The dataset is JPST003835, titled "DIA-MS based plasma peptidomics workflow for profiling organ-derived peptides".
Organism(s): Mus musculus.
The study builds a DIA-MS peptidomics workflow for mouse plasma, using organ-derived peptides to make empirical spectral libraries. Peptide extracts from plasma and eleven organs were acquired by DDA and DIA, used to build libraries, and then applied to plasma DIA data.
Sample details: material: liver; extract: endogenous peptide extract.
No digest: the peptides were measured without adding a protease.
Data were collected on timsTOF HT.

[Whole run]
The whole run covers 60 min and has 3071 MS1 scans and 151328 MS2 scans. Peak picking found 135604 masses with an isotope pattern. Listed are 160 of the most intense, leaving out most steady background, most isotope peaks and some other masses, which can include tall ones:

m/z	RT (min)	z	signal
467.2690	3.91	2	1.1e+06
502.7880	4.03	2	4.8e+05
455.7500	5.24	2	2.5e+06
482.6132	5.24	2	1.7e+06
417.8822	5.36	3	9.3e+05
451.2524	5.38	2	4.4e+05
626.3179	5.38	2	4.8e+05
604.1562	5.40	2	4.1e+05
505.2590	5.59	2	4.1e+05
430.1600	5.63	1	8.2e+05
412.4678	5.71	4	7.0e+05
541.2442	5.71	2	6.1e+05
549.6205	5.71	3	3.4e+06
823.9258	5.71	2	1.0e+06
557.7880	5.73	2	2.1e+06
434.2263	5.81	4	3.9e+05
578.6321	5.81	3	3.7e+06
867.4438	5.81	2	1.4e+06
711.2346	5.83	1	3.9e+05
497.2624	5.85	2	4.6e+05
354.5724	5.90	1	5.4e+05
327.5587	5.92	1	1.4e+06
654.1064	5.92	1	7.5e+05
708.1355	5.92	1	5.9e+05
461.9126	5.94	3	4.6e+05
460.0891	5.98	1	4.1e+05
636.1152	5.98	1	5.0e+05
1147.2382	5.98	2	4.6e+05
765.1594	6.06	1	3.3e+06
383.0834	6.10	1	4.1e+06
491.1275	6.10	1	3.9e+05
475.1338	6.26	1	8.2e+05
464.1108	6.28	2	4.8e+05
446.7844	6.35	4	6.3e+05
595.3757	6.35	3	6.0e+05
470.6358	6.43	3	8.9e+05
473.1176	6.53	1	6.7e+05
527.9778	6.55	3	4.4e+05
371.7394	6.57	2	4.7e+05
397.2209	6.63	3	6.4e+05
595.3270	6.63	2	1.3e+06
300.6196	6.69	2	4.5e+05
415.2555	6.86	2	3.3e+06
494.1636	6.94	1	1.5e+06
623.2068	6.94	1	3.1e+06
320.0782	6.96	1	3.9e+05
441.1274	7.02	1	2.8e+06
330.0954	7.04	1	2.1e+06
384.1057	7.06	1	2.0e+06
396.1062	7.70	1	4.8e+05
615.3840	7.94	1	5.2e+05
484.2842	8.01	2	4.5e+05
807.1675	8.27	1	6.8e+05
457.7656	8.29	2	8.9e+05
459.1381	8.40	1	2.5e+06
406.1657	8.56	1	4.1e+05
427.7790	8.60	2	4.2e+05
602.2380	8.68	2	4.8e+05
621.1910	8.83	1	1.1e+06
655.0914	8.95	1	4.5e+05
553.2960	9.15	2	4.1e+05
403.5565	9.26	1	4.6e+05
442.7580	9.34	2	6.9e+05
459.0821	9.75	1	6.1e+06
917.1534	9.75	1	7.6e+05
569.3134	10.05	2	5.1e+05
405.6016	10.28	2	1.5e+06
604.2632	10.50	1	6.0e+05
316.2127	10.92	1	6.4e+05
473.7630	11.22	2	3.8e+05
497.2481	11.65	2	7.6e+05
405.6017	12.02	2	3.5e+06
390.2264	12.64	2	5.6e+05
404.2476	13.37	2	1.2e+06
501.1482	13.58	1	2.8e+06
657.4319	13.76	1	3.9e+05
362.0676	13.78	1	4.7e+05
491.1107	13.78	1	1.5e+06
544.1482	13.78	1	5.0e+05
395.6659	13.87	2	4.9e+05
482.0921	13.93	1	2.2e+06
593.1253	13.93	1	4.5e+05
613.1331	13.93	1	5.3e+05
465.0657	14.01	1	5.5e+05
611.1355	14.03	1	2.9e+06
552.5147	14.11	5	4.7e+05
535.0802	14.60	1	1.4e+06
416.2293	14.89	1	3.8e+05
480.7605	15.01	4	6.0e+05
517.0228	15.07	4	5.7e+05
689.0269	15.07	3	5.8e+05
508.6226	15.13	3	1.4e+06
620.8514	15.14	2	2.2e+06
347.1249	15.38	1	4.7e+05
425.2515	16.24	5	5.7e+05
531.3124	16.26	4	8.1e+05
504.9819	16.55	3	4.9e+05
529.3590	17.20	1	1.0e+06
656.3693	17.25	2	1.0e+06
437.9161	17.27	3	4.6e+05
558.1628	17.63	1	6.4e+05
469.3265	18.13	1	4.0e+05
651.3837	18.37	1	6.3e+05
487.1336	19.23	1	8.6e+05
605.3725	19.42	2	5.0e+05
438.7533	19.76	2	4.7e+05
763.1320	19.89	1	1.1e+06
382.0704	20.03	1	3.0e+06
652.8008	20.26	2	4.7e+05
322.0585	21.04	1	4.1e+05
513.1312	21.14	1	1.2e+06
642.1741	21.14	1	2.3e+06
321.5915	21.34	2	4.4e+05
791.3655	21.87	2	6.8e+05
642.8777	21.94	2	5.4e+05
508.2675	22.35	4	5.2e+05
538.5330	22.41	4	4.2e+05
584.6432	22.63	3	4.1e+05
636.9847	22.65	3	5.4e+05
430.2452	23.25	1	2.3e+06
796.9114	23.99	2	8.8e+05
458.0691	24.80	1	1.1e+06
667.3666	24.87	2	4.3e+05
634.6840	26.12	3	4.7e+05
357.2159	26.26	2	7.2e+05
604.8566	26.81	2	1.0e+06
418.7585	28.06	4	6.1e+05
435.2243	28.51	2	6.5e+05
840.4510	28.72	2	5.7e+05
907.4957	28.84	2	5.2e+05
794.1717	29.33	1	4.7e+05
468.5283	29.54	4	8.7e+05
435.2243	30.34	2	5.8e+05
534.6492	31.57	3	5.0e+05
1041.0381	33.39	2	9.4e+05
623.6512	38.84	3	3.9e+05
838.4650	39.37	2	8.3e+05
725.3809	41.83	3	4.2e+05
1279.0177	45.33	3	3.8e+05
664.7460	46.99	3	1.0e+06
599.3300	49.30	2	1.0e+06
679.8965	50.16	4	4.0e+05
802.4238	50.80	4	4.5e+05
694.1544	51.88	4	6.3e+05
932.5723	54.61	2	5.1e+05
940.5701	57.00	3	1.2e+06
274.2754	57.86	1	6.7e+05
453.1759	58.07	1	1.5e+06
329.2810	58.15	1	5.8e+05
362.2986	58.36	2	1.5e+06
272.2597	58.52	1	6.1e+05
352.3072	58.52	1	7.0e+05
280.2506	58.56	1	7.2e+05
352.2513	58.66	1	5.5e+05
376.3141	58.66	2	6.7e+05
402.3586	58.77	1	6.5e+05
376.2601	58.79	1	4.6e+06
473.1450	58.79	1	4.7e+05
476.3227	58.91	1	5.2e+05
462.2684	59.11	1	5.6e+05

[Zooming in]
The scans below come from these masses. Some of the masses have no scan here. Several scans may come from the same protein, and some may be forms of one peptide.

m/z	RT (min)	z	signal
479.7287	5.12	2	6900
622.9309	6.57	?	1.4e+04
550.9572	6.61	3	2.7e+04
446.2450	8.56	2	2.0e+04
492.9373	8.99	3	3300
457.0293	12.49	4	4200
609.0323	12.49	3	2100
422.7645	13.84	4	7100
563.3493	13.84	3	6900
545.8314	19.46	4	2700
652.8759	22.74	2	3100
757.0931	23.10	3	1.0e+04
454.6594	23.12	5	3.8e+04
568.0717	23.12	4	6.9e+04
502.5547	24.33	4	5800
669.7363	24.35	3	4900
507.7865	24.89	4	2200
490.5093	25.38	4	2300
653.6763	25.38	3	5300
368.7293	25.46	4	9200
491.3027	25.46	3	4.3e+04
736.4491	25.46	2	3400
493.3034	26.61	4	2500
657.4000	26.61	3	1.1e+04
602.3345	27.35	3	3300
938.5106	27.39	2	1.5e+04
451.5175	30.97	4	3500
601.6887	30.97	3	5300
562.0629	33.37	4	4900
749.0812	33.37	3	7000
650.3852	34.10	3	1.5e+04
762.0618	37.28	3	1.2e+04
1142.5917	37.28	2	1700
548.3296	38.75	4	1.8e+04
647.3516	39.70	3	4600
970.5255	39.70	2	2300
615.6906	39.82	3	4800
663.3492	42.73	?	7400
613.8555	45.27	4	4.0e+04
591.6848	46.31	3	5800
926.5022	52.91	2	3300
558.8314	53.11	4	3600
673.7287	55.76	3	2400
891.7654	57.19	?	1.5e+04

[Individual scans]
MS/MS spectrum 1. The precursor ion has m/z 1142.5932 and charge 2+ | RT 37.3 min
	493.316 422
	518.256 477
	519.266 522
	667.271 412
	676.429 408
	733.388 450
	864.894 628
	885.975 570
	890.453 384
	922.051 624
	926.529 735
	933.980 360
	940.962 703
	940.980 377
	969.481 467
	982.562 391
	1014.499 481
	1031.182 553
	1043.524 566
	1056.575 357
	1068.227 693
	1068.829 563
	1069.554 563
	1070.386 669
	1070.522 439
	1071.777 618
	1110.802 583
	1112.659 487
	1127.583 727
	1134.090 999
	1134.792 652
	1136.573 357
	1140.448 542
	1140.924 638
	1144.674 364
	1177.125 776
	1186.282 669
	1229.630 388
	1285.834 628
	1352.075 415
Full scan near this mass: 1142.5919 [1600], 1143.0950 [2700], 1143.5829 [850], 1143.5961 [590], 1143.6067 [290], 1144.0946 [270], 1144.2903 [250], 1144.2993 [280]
Rank 1: AQEKLYKEYLQMLQNGSLQ [90%]
Identified fragments: 518.256 y5, 733.388 b6, 890.453 y8, 940.980 b15^2, 969.481 b16^2, 1069.554 b18^2, 1134.090 precursor-NH3^2, 1136.573 b9-NH3

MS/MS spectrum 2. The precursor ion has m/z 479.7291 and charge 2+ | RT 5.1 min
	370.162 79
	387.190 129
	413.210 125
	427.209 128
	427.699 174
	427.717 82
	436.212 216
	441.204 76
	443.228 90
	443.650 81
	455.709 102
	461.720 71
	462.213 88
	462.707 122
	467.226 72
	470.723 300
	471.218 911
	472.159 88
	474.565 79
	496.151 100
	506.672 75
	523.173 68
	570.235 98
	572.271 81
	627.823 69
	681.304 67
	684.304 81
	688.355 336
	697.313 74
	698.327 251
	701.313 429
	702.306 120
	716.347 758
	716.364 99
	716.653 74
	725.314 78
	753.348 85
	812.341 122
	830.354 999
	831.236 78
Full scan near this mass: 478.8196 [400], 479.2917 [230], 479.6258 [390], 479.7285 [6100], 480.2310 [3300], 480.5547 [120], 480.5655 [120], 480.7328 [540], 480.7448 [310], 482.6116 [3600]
Rank 1: KEEESLHS [99%]
Identified fragments: 370.162 b3-NH3, 387.190 b3, 427.209 b7^2, 443.228 y4, 467.226 internal-ESLH, 470.723 precursor-H2O^2, 471.218 precursor-NH3^2, 572.271 y5, 688.355 a6, 701.313 y6, 716.347 b6, 812.341 y7-H2O, 830.354 y7

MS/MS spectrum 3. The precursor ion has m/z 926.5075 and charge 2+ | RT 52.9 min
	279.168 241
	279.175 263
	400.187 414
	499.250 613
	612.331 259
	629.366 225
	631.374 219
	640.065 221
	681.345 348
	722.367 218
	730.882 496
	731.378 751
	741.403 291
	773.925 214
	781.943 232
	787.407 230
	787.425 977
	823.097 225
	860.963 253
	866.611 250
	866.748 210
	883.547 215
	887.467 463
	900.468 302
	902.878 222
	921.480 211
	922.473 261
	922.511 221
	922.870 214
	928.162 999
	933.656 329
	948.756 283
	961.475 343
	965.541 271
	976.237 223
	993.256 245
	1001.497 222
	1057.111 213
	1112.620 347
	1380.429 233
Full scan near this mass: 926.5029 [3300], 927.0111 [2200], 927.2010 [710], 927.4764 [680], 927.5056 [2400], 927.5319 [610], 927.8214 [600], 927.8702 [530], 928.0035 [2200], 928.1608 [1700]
Rank 1: DQVGVIQFGPYKQLFL [99%]
Identified fragments: 279.168 y2, 400.187 b4, 499.250 b5, 612.331 b6, 631.374 y5-NH3, 722.367 b13-NH3^2, 730.882 b13^2, 731.378 b13^2+i, 787.425 b14^2, 860.963 b15^2, 887.467 b8, 965.541 y8, 1112.620 y9

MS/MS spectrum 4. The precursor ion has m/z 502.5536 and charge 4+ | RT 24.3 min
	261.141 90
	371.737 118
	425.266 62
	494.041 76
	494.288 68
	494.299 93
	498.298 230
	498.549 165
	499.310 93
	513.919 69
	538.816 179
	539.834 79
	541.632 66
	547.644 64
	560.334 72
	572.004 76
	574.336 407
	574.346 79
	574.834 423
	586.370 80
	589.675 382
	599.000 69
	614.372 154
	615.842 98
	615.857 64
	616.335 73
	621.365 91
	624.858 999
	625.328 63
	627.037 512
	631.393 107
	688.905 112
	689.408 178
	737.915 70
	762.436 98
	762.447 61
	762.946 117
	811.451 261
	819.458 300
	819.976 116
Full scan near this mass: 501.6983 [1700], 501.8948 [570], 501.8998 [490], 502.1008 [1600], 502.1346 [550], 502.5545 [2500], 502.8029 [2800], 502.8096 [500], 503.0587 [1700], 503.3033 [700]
Rank 1: KLKNFKTAATFARRLLE [99%]
Identified fragments: 261.141 y2, 371.737 b6-NH3^2, 494.288 y8-H2O^2, 498.298 precursor-NH3^4, 498.549 precursor-NH3^4+i, 538.816 y9^2, 574.336 y10^2, 574.834 y10^2+i, 614.372 b5-NH3, 615.857 y11-H2O^2, 616.335 y11-NH3^2, 624.858 y11^2, 627.037 y16^3, 631.393 b5, 688.905 y12^2, 689.408 y12^2+i, 762.436 y13^2, 819.458 y14^2

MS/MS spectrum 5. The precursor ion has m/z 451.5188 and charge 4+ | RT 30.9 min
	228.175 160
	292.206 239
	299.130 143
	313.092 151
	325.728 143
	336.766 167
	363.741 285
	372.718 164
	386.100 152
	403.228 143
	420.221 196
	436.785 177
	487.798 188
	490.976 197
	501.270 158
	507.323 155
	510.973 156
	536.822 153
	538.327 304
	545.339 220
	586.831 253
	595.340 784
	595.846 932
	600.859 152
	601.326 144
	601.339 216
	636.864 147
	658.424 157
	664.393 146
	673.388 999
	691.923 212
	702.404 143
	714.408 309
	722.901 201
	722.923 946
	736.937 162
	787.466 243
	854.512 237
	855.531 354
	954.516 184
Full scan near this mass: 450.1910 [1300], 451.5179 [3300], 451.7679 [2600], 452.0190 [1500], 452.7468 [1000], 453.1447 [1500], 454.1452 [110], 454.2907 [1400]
Rank 1: MVKVGVNGFGRIGRLVT [90%]
Identified fragments: 538.327 y10^2, 545.339 y5, 586.831 y11-NH3^2, 595.340 y11^2, 595.846 y11^2+i, 658.424 y6, 673.388 y13^2, 714.408 y14-NH3^2, 722.923 y14^2, 854.512 y8-NH3

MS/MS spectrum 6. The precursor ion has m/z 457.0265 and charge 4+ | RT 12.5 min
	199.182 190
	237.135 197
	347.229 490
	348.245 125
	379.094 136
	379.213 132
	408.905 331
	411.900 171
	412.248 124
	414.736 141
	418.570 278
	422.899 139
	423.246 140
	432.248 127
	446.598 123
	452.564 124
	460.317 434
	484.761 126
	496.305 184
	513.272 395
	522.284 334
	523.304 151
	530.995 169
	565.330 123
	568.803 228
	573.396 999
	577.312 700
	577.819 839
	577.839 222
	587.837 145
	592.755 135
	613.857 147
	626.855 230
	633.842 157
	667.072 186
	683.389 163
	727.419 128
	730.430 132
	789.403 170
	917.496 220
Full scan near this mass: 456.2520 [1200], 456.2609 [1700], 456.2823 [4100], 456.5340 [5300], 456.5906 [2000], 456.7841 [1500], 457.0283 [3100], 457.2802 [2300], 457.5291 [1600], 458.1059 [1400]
Rank 1: HVMQRKSTGKVLLSLK [90%]
Identified fragments: 237.135 b2, 347.229 y3, 460.317 y4, 484.761 b8^2, 513.272 b9^2, 568.803 b10-NH3^2, 573.396 y5, 577.312 b10^2, 577.819 b10^2+i, 626.855 b11^2, 683.389 b12^2

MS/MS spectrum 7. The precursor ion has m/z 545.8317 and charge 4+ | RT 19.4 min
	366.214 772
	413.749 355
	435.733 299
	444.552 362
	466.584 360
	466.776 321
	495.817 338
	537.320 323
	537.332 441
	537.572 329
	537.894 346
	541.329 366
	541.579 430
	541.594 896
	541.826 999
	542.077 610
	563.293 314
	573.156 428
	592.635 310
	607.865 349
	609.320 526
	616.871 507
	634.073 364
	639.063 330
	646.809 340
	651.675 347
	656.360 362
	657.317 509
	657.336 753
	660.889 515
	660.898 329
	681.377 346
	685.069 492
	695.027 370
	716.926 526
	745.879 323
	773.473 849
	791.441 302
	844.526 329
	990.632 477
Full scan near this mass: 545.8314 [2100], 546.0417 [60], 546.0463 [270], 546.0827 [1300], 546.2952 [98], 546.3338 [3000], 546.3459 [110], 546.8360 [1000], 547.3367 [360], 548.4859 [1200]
Rank 1: QHLKQLLSNQPLTKKLYK [90%]
Identified fragments: 366.214 b6-NH3^2, 495.817 y8^2, 541.329 precursor-H2O^4, 541.579 precursor-NH3^4, 541.826 precursor-NH3^4+i, 542.077 precursor-NH3^4+2i, 607.865 y10-H2O^2, 616.871 y10^2, 639.063 y16^3, 716.926 y12^2, 773.473 y13^2, 990.632 y8

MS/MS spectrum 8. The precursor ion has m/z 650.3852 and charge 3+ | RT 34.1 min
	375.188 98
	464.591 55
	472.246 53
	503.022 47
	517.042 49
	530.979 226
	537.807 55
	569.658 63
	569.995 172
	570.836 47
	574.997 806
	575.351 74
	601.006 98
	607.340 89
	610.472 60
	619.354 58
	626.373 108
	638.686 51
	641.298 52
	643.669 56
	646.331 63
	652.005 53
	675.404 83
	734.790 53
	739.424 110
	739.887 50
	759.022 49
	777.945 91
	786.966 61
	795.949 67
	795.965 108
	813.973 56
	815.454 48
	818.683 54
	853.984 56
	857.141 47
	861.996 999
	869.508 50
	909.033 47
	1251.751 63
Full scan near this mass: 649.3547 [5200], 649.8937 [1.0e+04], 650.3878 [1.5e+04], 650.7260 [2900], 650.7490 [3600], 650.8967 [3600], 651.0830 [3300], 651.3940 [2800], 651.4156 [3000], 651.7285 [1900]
Rank 1: IIPASTGAAKAVGKVIPELN [90%]
Identified fragments: 375.188 y3, 472.246 y4, 574.997 y18^3, 575.351 y11-H2O^2, 675.404 y14-NH3^2, 777.945 y16^2, 861.996 y18^2, 869.508 y8, 909.033 b19^2

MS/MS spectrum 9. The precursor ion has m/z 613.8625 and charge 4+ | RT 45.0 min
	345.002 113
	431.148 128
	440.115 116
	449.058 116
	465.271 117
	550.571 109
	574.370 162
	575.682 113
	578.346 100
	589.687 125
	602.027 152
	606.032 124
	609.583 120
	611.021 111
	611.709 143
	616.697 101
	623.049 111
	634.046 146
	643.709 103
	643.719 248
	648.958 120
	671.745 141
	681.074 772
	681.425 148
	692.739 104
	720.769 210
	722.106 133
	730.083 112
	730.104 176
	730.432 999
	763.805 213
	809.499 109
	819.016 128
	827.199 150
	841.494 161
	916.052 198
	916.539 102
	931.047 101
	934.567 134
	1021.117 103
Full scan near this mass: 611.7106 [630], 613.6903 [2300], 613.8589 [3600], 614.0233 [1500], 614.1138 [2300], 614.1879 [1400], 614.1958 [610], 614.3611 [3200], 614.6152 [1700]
Rank 1: M[+15.9949]LRQILGQAKKHPSLIPLFVF [90%]
Identified fragments: 578.346 b10^2, 611.021 b16^3, 681.074 b18^3, 730.104 b19^3, 841.494 y15^2, 916.052 b16^2, 1021.117 b18^2

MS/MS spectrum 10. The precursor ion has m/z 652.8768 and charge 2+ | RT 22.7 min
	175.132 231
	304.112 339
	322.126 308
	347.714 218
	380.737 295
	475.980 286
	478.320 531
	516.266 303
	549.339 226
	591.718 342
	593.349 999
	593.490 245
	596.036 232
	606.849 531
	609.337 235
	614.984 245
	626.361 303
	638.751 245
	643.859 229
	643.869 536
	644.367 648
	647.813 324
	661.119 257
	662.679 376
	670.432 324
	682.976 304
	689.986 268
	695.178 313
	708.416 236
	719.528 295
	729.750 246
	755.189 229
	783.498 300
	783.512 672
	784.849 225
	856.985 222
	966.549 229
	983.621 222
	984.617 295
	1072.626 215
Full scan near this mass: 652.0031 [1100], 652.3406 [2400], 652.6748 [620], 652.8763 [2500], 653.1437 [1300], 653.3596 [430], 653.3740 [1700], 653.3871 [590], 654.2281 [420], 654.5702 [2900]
Rank 1: KVKNSLLSLSDT [90%]
Identified fragments: 304.112 y3-H2O, 322.126 y3, 593.349 b11^2, 643.869 precursor-H2O^2, 644.367 precursor-NH3^2, 670.432 b6, 783.512 b7, 983.621 b9

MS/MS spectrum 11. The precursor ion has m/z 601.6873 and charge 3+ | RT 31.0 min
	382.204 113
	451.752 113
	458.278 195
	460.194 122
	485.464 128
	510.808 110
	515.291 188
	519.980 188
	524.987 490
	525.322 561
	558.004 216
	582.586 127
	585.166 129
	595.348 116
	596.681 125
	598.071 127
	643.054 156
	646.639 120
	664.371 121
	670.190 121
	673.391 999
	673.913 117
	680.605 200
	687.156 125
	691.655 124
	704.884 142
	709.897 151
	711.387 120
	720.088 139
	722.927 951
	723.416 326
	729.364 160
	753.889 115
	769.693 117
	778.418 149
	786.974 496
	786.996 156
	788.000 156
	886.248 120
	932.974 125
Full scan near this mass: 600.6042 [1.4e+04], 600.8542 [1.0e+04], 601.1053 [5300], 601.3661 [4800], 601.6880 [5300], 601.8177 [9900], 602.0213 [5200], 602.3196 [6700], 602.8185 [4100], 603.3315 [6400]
Same neutral mass as scan 5, at another charge and at about the same time. The peaks in common include that scan's y11^2, y13^2 and y14^2.
Rank 1: MVKVGVNGFGRIGRLVT [90%]
Identified fragments: 458.278 b4, 524.987 y15^3, 525.322 y15^3+i, 558.004 y16^3, 595.348 y11^2, 673.391 y13^2, 711.387 b7-NH3, 722.927 y14^2, 786.974 y15^2

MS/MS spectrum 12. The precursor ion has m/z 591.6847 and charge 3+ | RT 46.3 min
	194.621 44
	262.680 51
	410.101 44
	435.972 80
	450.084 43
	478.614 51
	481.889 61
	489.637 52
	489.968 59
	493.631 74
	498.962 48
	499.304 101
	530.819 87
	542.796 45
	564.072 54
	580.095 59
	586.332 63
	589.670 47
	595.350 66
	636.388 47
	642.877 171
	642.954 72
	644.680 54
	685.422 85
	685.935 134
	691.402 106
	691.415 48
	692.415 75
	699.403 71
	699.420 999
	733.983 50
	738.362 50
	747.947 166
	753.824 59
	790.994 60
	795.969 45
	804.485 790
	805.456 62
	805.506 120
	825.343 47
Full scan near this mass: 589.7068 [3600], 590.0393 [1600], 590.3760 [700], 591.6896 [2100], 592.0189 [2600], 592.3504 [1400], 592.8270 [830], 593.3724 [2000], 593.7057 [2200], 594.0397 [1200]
Rank 1: [-17.0265]-QILGQAKKHPSLIPLF [90%]
Identified fragments: 586.332 b11^2, 642.877 b12^2, 699.420 b13^2, 747.947 b14^2, 795.969 b15-NH3^2, 804.485 b15^2

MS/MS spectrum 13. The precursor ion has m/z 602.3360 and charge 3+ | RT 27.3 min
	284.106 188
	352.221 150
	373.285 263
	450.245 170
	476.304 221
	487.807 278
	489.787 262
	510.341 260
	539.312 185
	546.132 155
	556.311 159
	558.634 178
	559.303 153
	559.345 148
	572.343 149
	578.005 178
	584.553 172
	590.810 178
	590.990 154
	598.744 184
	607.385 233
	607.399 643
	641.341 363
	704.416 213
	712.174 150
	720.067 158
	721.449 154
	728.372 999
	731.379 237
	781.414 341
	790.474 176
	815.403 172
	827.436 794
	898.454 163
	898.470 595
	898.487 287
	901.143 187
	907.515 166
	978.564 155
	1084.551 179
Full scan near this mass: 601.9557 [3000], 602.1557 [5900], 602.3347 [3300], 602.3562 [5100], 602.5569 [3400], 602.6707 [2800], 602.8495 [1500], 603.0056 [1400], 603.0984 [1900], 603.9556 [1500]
Rank 1: GIQRADSVAWNPHKLL [99%]
Identified fragments: 373.285 y3, 489.787 y8^2, 510.341 y4, 539.312 y9^2, 607.399 y5, 641.341 b6, 704.416 y6-NH3, 721.449 y6, 728.372 b7, 827.436 b8, 898.470 b9, 907.515 y7, 978.564 y8, 1084.551 b10

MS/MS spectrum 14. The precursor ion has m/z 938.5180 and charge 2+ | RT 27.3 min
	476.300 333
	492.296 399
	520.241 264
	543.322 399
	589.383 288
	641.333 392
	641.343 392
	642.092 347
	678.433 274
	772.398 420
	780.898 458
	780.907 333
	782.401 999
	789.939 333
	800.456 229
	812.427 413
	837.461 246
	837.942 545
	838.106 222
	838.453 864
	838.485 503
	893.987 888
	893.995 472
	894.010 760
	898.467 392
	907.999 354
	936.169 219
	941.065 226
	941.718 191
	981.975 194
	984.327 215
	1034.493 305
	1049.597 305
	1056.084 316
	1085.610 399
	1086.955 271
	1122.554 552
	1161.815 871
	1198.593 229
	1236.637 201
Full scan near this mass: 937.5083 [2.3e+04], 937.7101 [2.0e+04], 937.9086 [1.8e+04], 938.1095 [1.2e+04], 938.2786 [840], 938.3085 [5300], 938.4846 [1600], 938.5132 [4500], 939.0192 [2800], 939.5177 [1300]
Compared with scan 13, this peptide measures about 71.04 Da heavier. Recurring here: scan 13's b6 and b9. Shifted by that mass: scan 13's y5 to 678.433 (y6 here), y8 to 1049.597 (y9 here).
Rank 1: GIQRADSVAWNPHKLLA [90%]
Identified fragments: 476.300 internal-PHKL, 589.383 internal-PHKLL, 641.333 b6, 678.433 y6, 772.398 b14-NH3^2, 780.907 b14^2, 837.461 b15^2, 893.987 b16^2, 898.467 b9, 1049.597 y9, 1198.593 b11

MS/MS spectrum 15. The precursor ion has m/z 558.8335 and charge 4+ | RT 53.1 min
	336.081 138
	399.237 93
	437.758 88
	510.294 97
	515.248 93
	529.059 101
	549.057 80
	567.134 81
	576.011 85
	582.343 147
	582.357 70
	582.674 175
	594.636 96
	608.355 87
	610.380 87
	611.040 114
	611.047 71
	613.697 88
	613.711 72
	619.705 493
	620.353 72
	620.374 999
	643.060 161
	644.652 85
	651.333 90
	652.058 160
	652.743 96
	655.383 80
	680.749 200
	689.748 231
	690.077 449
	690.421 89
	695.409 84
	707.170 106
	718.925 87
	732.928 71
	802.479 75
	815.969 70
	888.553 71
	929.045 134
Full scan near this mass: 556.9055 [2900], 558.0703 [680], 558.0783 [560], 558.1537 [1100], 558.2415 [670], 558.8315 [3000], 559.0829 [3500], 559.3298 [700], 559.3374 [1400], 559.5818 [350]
Rank 1: [+42.0106]-MLRQILGQAKKHPSLIPLF [65%] or other [35%]
Identified fragments: 399.237 b6^2, 582.343 b10-H2O^2, 619.705 b16^3, 652.058 b17^3, 655.383 b11^2, 689.748 b18^3, 690.077 b18^3+i, 815.969 b14^2, 929.045 b16^2

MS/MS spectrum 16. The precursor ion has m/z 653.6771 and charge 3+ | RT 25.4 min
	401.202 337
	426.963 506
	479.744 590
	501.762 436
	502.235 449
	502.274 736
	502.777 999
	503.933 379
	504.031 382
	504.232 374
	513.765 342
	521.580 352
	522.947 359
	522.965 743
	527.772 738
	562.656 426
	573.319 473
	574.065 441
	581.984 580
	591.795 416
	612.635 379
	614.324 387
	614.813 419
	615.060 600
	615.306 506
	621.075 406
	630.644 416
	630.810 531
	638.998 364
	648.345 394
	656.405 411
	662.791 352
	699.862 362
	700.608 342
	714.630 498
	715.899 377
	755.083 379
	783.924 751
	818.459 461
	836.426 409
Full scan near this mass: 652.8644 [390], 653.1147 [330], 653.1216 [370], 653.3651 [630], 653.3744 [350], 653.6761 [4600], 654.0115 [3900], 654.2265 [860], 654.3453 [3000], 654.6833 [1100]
Rank 1: TQYHAVEKPSSGLSIRW [90%]
Identified fragments: 501.762 y9^2, 527.772 b9^2, 614.813 b11^2, 699.862 b13^2, 783.924 y14^2, 818.459 y7

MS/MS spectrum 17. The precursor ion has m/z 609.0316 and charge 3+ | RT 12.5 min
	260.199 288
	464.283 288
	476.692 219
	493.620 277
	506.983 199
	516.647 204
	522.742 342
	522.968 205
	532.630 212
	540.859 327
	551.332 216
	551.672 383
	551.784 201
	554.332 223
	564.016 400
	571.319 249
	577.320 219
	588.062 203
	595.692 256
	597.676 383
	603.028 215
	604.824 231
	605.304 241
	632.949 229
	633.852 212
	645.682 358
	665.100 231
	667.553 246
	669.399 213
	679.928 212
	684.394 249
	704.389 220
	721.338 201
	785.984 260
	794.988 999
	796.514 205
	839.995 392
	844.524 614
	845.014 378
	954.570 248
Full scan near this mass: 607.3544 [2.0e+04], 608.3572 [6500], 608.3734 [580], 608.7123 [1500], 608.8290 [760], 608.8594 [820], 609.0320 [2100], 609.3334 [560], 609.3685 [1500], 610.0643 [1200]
Rank 1: HVMQRKSTGKVLLSLK [90%]
Identified fragments: 260.199 y2, 577.320 b10^2, 603.028 precursor-H2O^3, 785.984 y14-H2O^2, 794.988 y14^2, 839.995 b15^2, 844.524 y15^2

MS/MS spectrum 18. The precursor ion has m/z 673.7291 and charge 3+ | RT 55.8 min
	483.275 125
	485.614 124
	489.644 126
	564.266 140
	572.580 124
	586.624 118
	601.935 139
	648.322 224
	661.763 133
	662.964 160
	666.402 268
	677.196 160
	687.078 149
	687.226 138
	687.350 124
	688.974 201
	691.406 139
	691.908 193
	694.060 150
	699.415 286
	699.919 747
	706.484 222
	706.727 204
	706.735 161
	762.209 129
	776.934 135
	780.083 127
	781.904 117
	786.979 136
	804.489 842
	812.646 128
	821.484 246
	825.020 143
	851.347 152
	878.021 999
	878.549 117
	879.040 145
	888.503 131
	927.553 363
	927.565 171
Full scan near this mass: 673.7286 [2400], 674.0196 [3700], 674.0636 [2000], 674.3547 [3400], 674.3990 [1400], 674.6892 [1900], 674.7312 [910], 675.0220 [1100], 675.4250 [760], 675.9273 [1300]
Rank 1: [-17.0265]-QILGQAKKHPSLIPLFVF [60%] or other [40%]
Identified fragments: 699.415 b13^2, 804.489 b15^2, 878.021 b16^2, 927.553 b17^2

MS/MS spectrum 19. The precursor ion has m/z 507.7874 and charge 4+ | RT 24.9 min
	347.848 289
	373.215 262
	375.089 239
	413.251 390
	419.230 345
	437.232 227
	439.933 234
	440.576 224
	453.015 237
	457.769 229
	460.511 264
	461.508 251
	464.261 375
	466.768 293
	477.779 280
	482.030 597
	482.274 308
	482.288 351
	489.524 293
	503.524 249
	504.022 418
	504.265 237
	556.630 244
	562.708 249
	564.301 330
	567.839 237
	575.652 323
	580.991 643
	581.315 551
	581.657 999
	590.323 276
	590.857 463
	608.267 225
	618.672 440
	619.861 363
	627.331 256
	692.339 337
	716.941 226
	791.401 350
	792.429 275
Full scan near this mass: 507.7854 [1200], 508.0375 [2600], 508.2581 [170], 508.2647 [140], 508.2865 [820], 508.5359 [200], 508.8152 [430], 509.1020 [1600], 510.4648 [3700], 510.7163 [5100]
Rank 1: RKYDEVLHMVRNAKLVG [90%]
Identified fragments: 347.848 b8^3, 413.251 y11^3, 503.524 precursor-NH3^4, 580.991 b14^3, 618.672 b15^3, 627.331 b10-H2O^2, 692.339 b5, 791.401 b6

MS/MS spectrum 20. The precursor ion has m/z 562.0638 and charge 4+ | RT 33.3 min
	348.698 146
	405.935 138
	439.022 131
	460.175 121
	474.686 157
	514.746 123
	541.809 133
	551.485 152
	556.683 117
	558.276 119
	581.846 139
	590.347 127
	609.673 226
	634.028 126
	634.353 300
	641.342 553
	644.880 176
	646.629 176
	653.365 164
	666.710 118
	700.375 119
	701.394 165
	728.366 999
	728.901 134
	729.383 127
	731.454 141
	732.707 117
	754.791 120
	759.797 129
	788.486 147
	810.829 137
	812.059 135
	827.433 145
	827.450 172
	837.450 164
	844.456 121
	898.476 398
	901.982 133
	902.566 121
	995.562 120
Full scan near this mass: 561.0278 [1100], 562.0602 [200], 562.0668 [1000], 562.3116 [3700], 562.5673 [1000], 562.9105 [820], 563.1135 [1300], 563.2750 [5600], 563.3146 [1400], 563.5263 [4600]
Compared with scan 14, this peptide measures about 369.20 Da heavier. The peaks in common include scan 14's b6, b9 and b15^2.
Rank 1: GIQRADSVAWNPHKLLAAGLQ [90%]
Identified fragments: 641.342 b6, 700.375 b20^3, 701.394 y13-NH3^2, 728.366 b7, 827.433 b8, 837.450 b15^2, 898.476 b9

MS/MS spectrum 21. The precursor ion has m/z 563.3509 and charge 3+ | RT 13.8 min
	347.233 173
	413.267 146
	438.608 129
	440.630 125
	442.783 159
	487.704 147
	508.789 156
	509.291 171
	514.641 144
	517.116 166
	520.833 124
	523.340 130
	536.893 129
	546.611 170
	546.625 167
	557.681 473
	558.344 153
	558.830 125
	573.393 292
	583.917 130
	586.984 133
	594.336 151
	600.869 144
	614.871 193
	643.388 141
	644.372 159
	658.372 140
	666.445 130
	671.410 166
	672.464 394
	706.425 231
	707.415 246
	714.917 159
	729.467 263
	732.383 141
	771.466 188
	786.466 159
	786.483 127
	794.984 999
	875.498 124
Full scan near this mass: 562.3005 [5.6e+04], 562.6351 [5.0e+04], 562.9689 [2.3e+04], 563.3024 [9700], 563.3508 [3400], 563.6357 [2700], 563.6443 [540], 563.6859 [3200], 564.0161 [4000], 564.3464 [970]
Against scan 17, this peptide measures about 137.04 Da lighter. Recurring here: that scan's y14^2. Shifted by that mass, divided by the ion's charge: scan 17's b10^2 to 508.789 (b9^2 here), b15^2 to 771.466 (b14^2 here).
Rank 1: VMQRKSTGKVLLSLK [99%]
Identified fragments: 347.233 y3, 508.789 b9^2, 509.291 b9^2+i, 523.340 y10^2, 557.681 precursor-NH3^3, 573.393 y5, 614.871 b11^2, 671.410 b12^2, 672.464 y6, 714.917 b13^2, 729.467 y13^2, 771.466 b14^2, 786.466 y14-NH3^2, 794.984 y14^2

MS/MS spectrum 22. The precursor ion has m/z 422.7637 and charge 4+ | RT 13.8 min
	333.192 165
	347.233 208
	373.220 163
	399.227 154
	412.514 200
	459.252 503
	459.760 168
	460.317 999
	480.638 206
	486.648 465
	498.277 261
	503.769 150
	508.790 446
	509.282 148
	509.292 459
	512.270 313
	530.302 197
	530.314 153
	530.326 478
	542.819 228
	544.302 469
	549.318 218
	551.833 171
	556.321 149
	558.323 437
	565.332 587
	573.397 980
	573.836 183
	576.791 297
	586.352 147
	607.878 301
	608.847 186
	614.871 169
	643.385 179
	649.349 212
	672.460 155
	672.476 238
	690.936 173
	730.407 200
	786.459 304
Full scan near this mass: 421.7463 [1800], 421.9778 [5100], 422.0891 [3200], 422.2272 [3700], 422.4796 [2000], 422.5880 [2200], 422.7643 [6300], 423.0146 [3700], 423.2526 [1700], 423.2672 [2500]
The same neutral mass as scan 21, in a different charge state and at about the same time. Shared peaks include that scan's b9^2, b11^2, y3, y5 and y6.
Rank 1: VMQRKSTGKVLLSLK [99%]
Identified fragments: 347.233 y3, 460.317 y4, 486.648 y13^3, 508.790 b9^2, 509.292 b9^2+i, 530.326 y14^3, 544.302 internal-MQRK, 549.318 b10-H2O^2, 558.323 b10^2, 573.397 y5, 614.871 b11^2, 643.385 b5, 672.460 y6, 730.407 b6, 786.459 y14-NH3^2

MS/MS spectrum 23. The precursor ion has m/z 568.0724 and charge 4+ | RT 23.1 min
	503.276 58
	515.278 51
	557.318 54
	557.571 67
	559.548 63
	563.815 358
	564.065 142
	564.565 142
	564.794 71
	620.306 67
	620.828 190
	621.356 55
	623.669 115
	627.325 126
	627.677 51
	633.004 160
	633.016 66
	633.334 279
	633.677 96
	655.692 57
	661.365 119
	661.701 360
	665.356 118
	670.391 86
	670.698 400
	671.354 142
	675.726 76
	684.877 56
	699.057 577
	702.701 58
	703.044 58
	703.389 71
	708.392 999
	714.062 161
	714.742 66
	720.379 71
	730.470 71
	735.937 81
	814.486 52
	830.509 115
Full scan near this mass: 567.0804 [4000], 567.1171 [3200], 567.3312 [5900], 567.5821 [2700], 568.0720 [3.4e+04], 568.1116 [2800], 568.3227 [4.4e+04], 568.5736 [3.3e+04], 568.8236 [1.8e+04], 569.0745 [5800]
Rank 1: [+42.0106]-AMNGRARKEAIQATARELLK [90%]
Identified fragments: 563.815 precursor-NH3^4, 564.065 precursor-NH3^4+i, 620.828 b11^2, 633.004 b17^3, 633.334 b17^3+i, 670.698 b18^3, 675.726 y18^3, 708.392 b19^3, 720.379 b13^2, 735.937 y13^2, 830.509 y7

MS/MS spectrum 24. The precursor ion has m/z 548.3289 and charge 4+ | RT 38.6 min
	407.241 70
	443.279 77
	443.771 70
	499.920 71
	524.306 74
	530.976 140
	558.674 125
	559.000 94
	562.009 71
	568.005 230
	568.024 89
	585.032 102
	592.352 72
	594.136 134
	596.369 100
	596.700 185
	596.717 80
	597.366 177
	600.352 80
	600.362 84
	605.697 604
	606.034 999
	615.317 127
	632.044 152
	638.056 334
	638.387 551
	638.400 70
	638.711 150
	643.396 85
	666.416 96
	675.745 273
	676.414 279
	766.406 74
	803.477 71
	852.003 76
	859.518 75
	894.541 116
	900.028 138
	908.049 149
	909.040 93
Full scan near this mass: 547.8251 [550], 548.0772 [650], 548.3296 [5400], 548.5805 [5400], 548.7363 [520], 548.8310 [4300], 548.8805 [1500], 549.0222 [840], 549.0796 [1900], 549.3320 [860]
Rank 1: MLRQILGQAKKHPSLIPLF [40%] or other [60%]
Identified fragments: 568.005 b15^3, 597.366 y16^3, 605.697 b16^3, 606.034 b16^3+i, 638.056 b17^3, 638.387 b17^3+i, 675.745 b18^3, 908.049 b16^2

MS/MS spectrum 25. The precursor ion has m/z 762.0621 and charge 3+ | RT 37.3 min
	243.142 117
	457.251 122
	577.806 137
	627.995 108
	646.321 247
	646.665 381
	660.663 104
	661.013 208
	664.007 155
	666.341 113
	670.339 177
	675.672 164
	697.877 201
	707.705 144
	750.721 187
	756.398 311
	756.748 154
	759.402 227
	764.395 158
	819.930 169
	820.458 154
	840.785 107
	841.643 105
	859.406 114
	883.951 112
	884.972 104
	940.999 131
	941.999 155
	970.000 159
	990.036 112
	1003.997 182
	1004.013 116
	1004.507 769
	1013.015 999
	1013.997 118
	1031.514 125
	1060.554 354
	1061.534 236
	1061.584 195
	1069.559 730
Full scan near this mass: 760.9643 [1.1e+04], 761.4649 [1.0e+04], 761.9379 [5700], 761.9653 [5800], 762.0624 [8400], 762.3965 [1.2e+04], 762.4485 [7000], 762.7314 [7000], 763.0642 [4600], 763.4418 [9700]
Rank 1: AQEKLYKEYLQMLQNGSLQ [90%]
Identified fragments: 457.251 b4, 646.321 y6, 697.877 b11^2, 756.398 precursor-NH3^3, 759.402 y7, 819.930 b13^2, 883.951 b14^2, 940.999 b15^2, 970.000 y16-NH3^2, 1003.997 b17-H2O^2, 1004.507 b17-NH3^2, 1013.015 b17^2, 1060.554 b18-H2O^2, 1069.559 b18^2

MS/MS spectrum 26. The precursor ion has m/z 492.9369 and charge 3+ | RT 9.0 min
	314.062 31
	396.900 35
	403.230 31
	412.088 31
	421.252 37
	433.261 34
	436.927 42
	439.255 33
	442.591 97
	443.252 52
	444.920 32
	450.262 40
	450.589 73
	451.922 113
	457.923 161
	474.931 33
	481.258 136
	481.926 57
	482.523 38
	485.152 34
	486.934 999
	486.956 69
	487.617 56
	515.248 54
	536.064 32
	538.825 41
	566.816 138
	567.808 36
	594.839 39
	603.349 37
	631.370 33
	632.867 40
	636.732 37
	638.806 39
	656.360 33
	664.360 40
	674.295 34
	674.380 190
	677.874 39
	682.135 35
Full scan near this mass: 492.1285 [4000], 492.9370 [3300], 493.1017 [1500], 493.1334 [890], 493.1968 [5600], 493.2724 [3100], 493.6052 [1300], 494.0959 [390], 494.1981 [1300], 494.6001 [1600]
Rank 1: ESLIAEIILVDDF [35%] or other [65%]
Identified fragments: 443.252 b4, 486.934 precursor-H2O^3

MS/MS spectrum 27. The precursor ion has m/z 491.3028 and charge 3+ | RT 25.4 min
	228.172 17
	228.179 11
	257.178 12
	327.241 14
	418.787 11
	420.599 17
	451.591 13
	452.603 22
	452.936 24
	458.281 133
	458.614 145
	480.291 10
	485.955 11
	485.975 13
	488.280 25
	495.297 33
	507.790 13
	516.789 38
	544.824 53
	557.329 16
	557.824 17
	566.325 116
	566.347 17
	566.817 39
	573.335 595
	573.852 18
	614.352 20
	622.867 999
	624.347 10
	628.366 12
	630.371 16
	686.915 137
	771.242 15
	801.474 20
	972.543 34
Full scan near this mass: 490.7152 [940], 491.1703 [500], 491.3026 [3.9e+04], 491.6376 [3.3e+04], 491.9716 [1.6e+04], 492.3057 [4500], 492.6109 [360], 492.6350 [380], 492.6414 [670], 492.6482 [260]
Rank 1: VKVGVNGFGRIGRL [90%]
Identified fragments: 228.172 b2, 327.241 b3, 458.281 y13^3, 458.614 y13^3+i, 544.824 y10^2, 573.335 y11^2, 614.352 y12-NH3^2, 622.867 y12^2, 686.915 y13^2, 801.474 b8, 972.543 y9-NH3

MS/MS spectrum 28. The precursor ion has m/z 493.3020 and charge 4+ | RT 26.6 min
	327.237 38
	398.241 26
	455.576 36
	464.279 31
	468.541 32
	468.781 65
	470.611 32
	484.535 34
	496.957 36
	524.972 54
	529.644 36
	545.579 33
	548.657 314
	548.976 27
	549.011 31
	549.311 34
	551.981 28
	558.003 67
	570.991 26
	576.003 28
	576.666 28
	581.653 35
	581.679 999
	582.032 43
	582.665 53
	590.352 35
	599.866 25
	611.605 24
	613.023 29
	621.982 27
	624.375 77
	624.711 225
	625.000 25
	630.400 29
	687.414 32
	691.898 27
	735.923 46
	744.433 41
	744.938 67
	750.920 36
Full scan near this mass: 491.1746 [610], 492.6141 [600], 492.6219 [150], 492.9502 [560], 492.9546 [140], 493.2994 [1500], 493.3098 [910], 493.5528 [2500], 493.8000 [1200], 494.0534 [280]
Rank 1: VKVGVNGFGRIGRLVTRAA [90%]
Identified fragments: 327.237 b3, 529.644 y15^3, 548.657 y16^3, 581.679 y17^3, 624.375 y18^3, 630.400 y6, 687.414 y13^2, 735.923 y14-NH3^2, 744.433 y14^2, 744.938 y14^2+i

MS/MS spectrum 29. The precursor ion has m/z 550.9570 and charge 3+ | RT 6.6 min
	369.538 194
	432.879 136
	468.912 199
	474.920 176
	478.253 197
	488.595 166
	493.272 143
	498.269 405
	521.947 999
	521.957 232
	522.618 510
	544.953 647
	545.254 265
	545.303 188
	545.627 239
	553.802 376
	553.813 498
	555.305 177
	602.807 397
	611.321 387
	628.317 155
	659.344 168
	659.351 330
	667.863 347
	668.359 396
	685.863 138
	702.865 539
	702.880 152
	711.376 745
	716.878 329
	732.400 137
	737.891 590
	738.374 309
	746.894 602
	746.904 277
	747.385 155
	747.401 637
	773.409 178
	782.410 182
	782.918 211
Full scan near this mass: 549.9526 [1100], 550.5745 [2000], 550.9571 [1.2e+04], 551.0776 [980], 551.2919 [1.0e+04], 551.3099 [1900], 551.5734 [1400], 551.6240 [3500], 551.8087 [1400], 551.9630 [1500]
Rank 1: SAASIDGSRSRSRTLS [99%]
Identified fragments: 498.269 y14^3, 521.947 y15^3, 544.953 precursor-H2O^3, 545.254 b6, 545.303 y5-H2O, 553.802 y10^2, 602.807 y11-NH3^2, 611.321 y11^2, 659.344 y12-NH3^2, 667.863 y12^2, 668.359 y12^2+i, 702.865 y13-NH3^2, 711.376 y13^2, 716.878 b14^2, 737.891 y14-H2O^2, 738.374 y14-NH3^2, 746.894 y14^2, 747.401 y14^2+i, 773.409 b15^2, 782.410 y15^2, 782.918 y15^2+i

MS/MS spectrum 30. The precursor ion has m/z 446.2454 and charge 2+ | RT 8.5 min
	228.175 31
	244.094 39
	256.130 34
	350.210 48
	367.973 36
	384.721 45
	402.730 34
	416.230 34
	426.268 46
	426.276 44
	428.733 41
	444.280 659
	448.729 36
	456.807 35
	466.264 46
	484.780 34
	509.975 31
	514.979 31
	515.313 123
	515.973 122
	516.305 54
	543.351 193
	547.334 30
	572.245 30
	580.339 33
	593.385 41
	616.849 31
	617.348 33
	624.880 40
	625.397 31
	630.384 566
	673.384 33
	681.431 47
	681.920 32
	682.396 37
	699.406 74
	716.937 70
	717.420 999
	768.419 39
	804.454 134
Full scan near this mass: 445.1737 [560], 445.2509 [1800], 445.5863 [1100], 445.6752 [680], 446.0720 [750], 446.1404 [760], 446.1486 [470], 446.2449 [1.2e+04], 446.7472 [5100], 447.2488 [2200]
Rank 1: SSSSVPTVK [99%]
Identified fragments: 244.094 b3-H2O, 350.210 y7-H2O^2, 402.730 y8^2, 426.268 y4-H2O, 444.280 y4, 543.351 y5, 630.384 y6, 699.406 y7-H2O, 717.420 y7, 804.454 y8

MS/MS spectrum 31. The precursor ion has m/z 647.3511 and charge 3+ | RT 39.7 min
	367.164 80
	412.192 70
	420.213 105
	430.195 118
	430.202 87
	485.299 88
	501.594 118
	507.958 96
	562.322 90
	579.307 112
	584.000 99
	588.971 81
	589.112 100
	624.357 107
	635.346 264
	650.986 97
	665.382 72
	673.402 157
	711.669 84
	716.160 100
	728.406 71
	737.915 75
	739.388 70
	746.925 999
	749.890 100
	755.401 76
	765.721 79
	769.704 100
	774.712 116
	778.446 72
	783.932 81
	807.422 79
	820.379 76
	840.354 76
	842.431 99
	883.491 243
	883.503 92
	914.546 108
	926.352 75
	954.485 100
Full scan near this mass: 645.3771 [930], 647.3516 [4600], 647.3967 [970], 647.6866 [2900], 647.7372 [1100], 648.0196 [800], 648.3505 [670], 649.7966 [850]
Rank 1: SSSSVPTVKLFIDGKFVE [90%]
Identified fragments: 430.195 b5-H2O, 579.307 y5, 737.915 y13-H2O^2, 746.925 y13^2, 807.422 y7, 883.491 y16^2, 954.485 y8

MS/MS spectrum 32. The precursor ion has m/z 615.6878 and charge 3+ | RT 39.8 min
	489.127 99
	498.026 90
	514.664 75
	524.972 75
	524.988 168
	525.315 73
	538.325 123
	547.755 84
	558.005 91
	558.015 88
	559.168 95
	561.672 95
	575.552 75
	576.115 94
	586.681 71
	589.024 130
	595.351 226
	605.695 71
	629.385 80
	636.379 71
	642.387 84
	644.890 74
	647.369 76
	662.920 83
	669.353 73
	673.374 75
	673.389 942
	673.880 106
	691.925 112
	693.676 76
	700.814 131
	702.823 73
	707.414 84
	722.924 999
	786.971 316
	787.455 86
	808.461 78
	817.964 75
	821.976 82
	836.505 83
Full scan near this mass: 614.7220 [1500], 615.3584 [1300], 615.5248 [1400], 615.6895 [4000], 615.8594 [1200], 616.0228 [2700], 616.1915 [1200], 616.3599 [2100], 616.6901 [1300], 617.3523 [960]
Relative to scan 5, the neutral mass is about 42.00 Da heavier. Recurring here: that scan's y10^2, y11^2, y13^2 and y14^2.
Rank 1: [+42.0106]-MVKVGVNGFGRIGRLVT [90%]
Identified fragments: 524.988 y15^3, 538.325 y10^2, 558.005 y16^3, 595.351 y11^2, 673.389 y13^2, 722.924 y14^2, 786.971 y15^2, 836.505 y16^2

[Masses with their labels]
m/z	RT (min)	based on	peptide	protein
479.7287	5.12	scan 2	KEEESLHS	Trap1
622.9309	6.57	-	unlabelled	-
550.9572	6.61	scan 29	SAASIDGSRSRSRTLS	Ndrg2
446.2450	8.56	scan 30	SSSSVPTVK	Aldh6a1
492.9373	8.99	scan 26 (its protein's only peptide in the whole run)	ESLIAEIILVDDF (only a guess)	Galntl6, if the peptide is right (rests on one peptide)
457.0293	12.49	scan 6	HVMQRKSTGKVLLSLK	Cryzl2
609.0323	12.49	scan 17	HVMQRKSTGKVLLSLK	Cryzl2
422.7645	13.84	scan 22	VMQRKSTGKVLLSLK	Cryzl2
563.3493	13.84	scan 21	VMQRKSTGKVLLSLK	Cryzl2
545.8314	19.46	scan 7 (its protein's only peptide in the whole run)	QHLKQLLSNQPLTKKLYK	Dennd5b (rests on one peptide)
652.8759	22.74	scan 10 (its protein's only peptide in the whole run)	KVKNSLLSLSDT	Eif3m (rests on one peptide)
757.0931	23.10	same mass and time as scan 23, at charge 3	[+42.0106]-AMNGRARKEAIQATARELLK	Dnpep
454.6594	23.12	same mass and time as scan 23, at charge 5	[+42.0106]-AMNGRARKEAIQATARELLK	Dnpep
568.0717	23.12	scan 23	[+42.0106]-AMNGRARKEAIQATARELLK	Dnpep
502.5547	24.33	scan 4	KLKNFKTAATFARRLLE	Copa
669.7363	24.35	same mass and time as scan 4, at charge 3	KLKNFKTAATFARRLLE	Copa
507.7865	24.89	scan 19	RKYDEVLHMVRNAKLVG	Copa
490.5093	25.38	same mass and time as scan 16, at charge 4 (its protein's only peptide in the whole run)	TQYHAVEKPSSGLSIRW	Ciao3 (rests on one peptide)
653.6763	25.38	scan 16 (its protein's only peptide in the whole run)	TQYHAVEKPSSGLSIRW	Ciao3 (rests on one peptide)
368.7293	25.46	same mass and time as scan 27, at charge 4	VKVGVNGFGRIGRL	Gapdh
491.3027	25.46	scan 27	VKVGVNGFGRIGRL	Gapdh
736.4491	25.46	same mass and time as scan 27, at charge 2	VKVGVNGFGRIGRL	Gapdh
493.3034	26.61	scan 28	VKVGVNGFGRIGRLVTRAA	Gapdh
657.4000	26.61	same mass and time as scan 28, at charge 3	VKVGVNGFGRIGRLVTRAA	Gapdh
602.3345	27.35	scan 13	GIQRADSVAWNPHKLL	Csad
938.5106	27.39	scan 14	GIQRADSVAWNPHKLLA	Csad
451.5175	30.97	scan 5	MVKVGVNGFGRIGRLVT	Gapdh
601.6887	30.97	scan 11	MVKVGVNGFGRIGRLVT	Gapdh
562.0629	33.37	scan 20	GIQRADSVAWNPHKLLAAGLQ	Csad
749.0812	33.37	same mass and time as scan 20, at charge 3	GIQRADSVAWNPHKLLAAGLQ	Csad
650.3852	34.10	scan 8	IIPASTGAAKAVGKVIPELN	Gapdh
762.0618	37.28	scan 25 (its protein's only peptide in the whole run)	AQEKLYKEYLQMLQNGSLQ	Cars1 (rests on one peptide)
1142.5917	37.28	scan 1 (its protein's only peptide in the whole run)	AQEKLYKEYLQMLQNGSLQ	Cars1 (rests on one peptide)
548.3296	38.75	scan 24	MLRQILGQAKKHPSLIPLF (only a guess)	Ndufa4, if the peptide is right
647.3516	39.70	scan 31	SSSSVPTVKLFIDGKFVE	Aldh6a1
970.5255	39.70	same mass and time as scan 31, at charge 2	SSSSVPTVKLFIDGKFVE	Aldh6a1
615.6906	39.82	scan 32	[+42.0106]-MVKVGVNGFGRIGRLVT	Gapdh
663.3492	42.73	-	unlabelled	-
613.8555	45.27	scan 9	M[+15.9949]LRQILGQAKKHPSLIPLFVF	Ndufa4
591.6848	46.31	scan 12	[-17.0265]-QILGQAKKHPSLIPLF	Ndufa4
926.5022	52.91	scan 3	DQVGVIQFGPYKQLFL	Copa
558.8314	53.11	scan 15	[+42.0106]-MLRQILGQAKKHPSLIPLF (uncertain)	Ndufa4, if the peptide is right
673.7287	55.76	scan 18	[-17.0265]-QILGQAKKHPSLIPLFVF (uncertain)	Ndufa4, if the peptide is right
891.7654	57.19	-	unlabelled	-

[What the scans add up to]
- Scans 3, 4 and 19: 3 peptides of Coatomer subunit alpha (Copa, Q8CIE6). These scans cover residues 606-622, 945-960 and 1114-1130 of its 1224 residues.
- Scans 5, 8, 11, 27, 28 and 32: 4 peptides of Glyceraldehyde-3-phosphate dehydrogenase (Gapdh, P16858). These scans cover residues 1-20 and 204-223 of its 333 residues.
- Scans 6, 17, 21 and 22: 2 peptides of Quinone oxidoreductase-like protein 2 (Cryzl2, Q3UNZ8). These scans cover residues 335-350 of its 350 residues.
- Scans 9 and 12: 2 peptides of Cytochrome c oxidase subunit NDUFA4 (Ndufa4, Q62425). These scans cover residues 1-21 of its 82 residues. Scans 15, 18 and 24 may belong here too.
- Scans 13, 14 and 20: 3 peptides of Cysteine sulfinic acid decarboxylase (Csad, Q9DBE0). These scans cover residues 292-312 of its 493 residues.
- Scans 30 and 31: 2 peptides of Methylmalonate-semialdehyde/malonate-semialdehyde dehydrogenase [acylating], mitochondrial (Aldh6a1, Q9EQ20). These scans cover residues 33-50 of its 535 residues.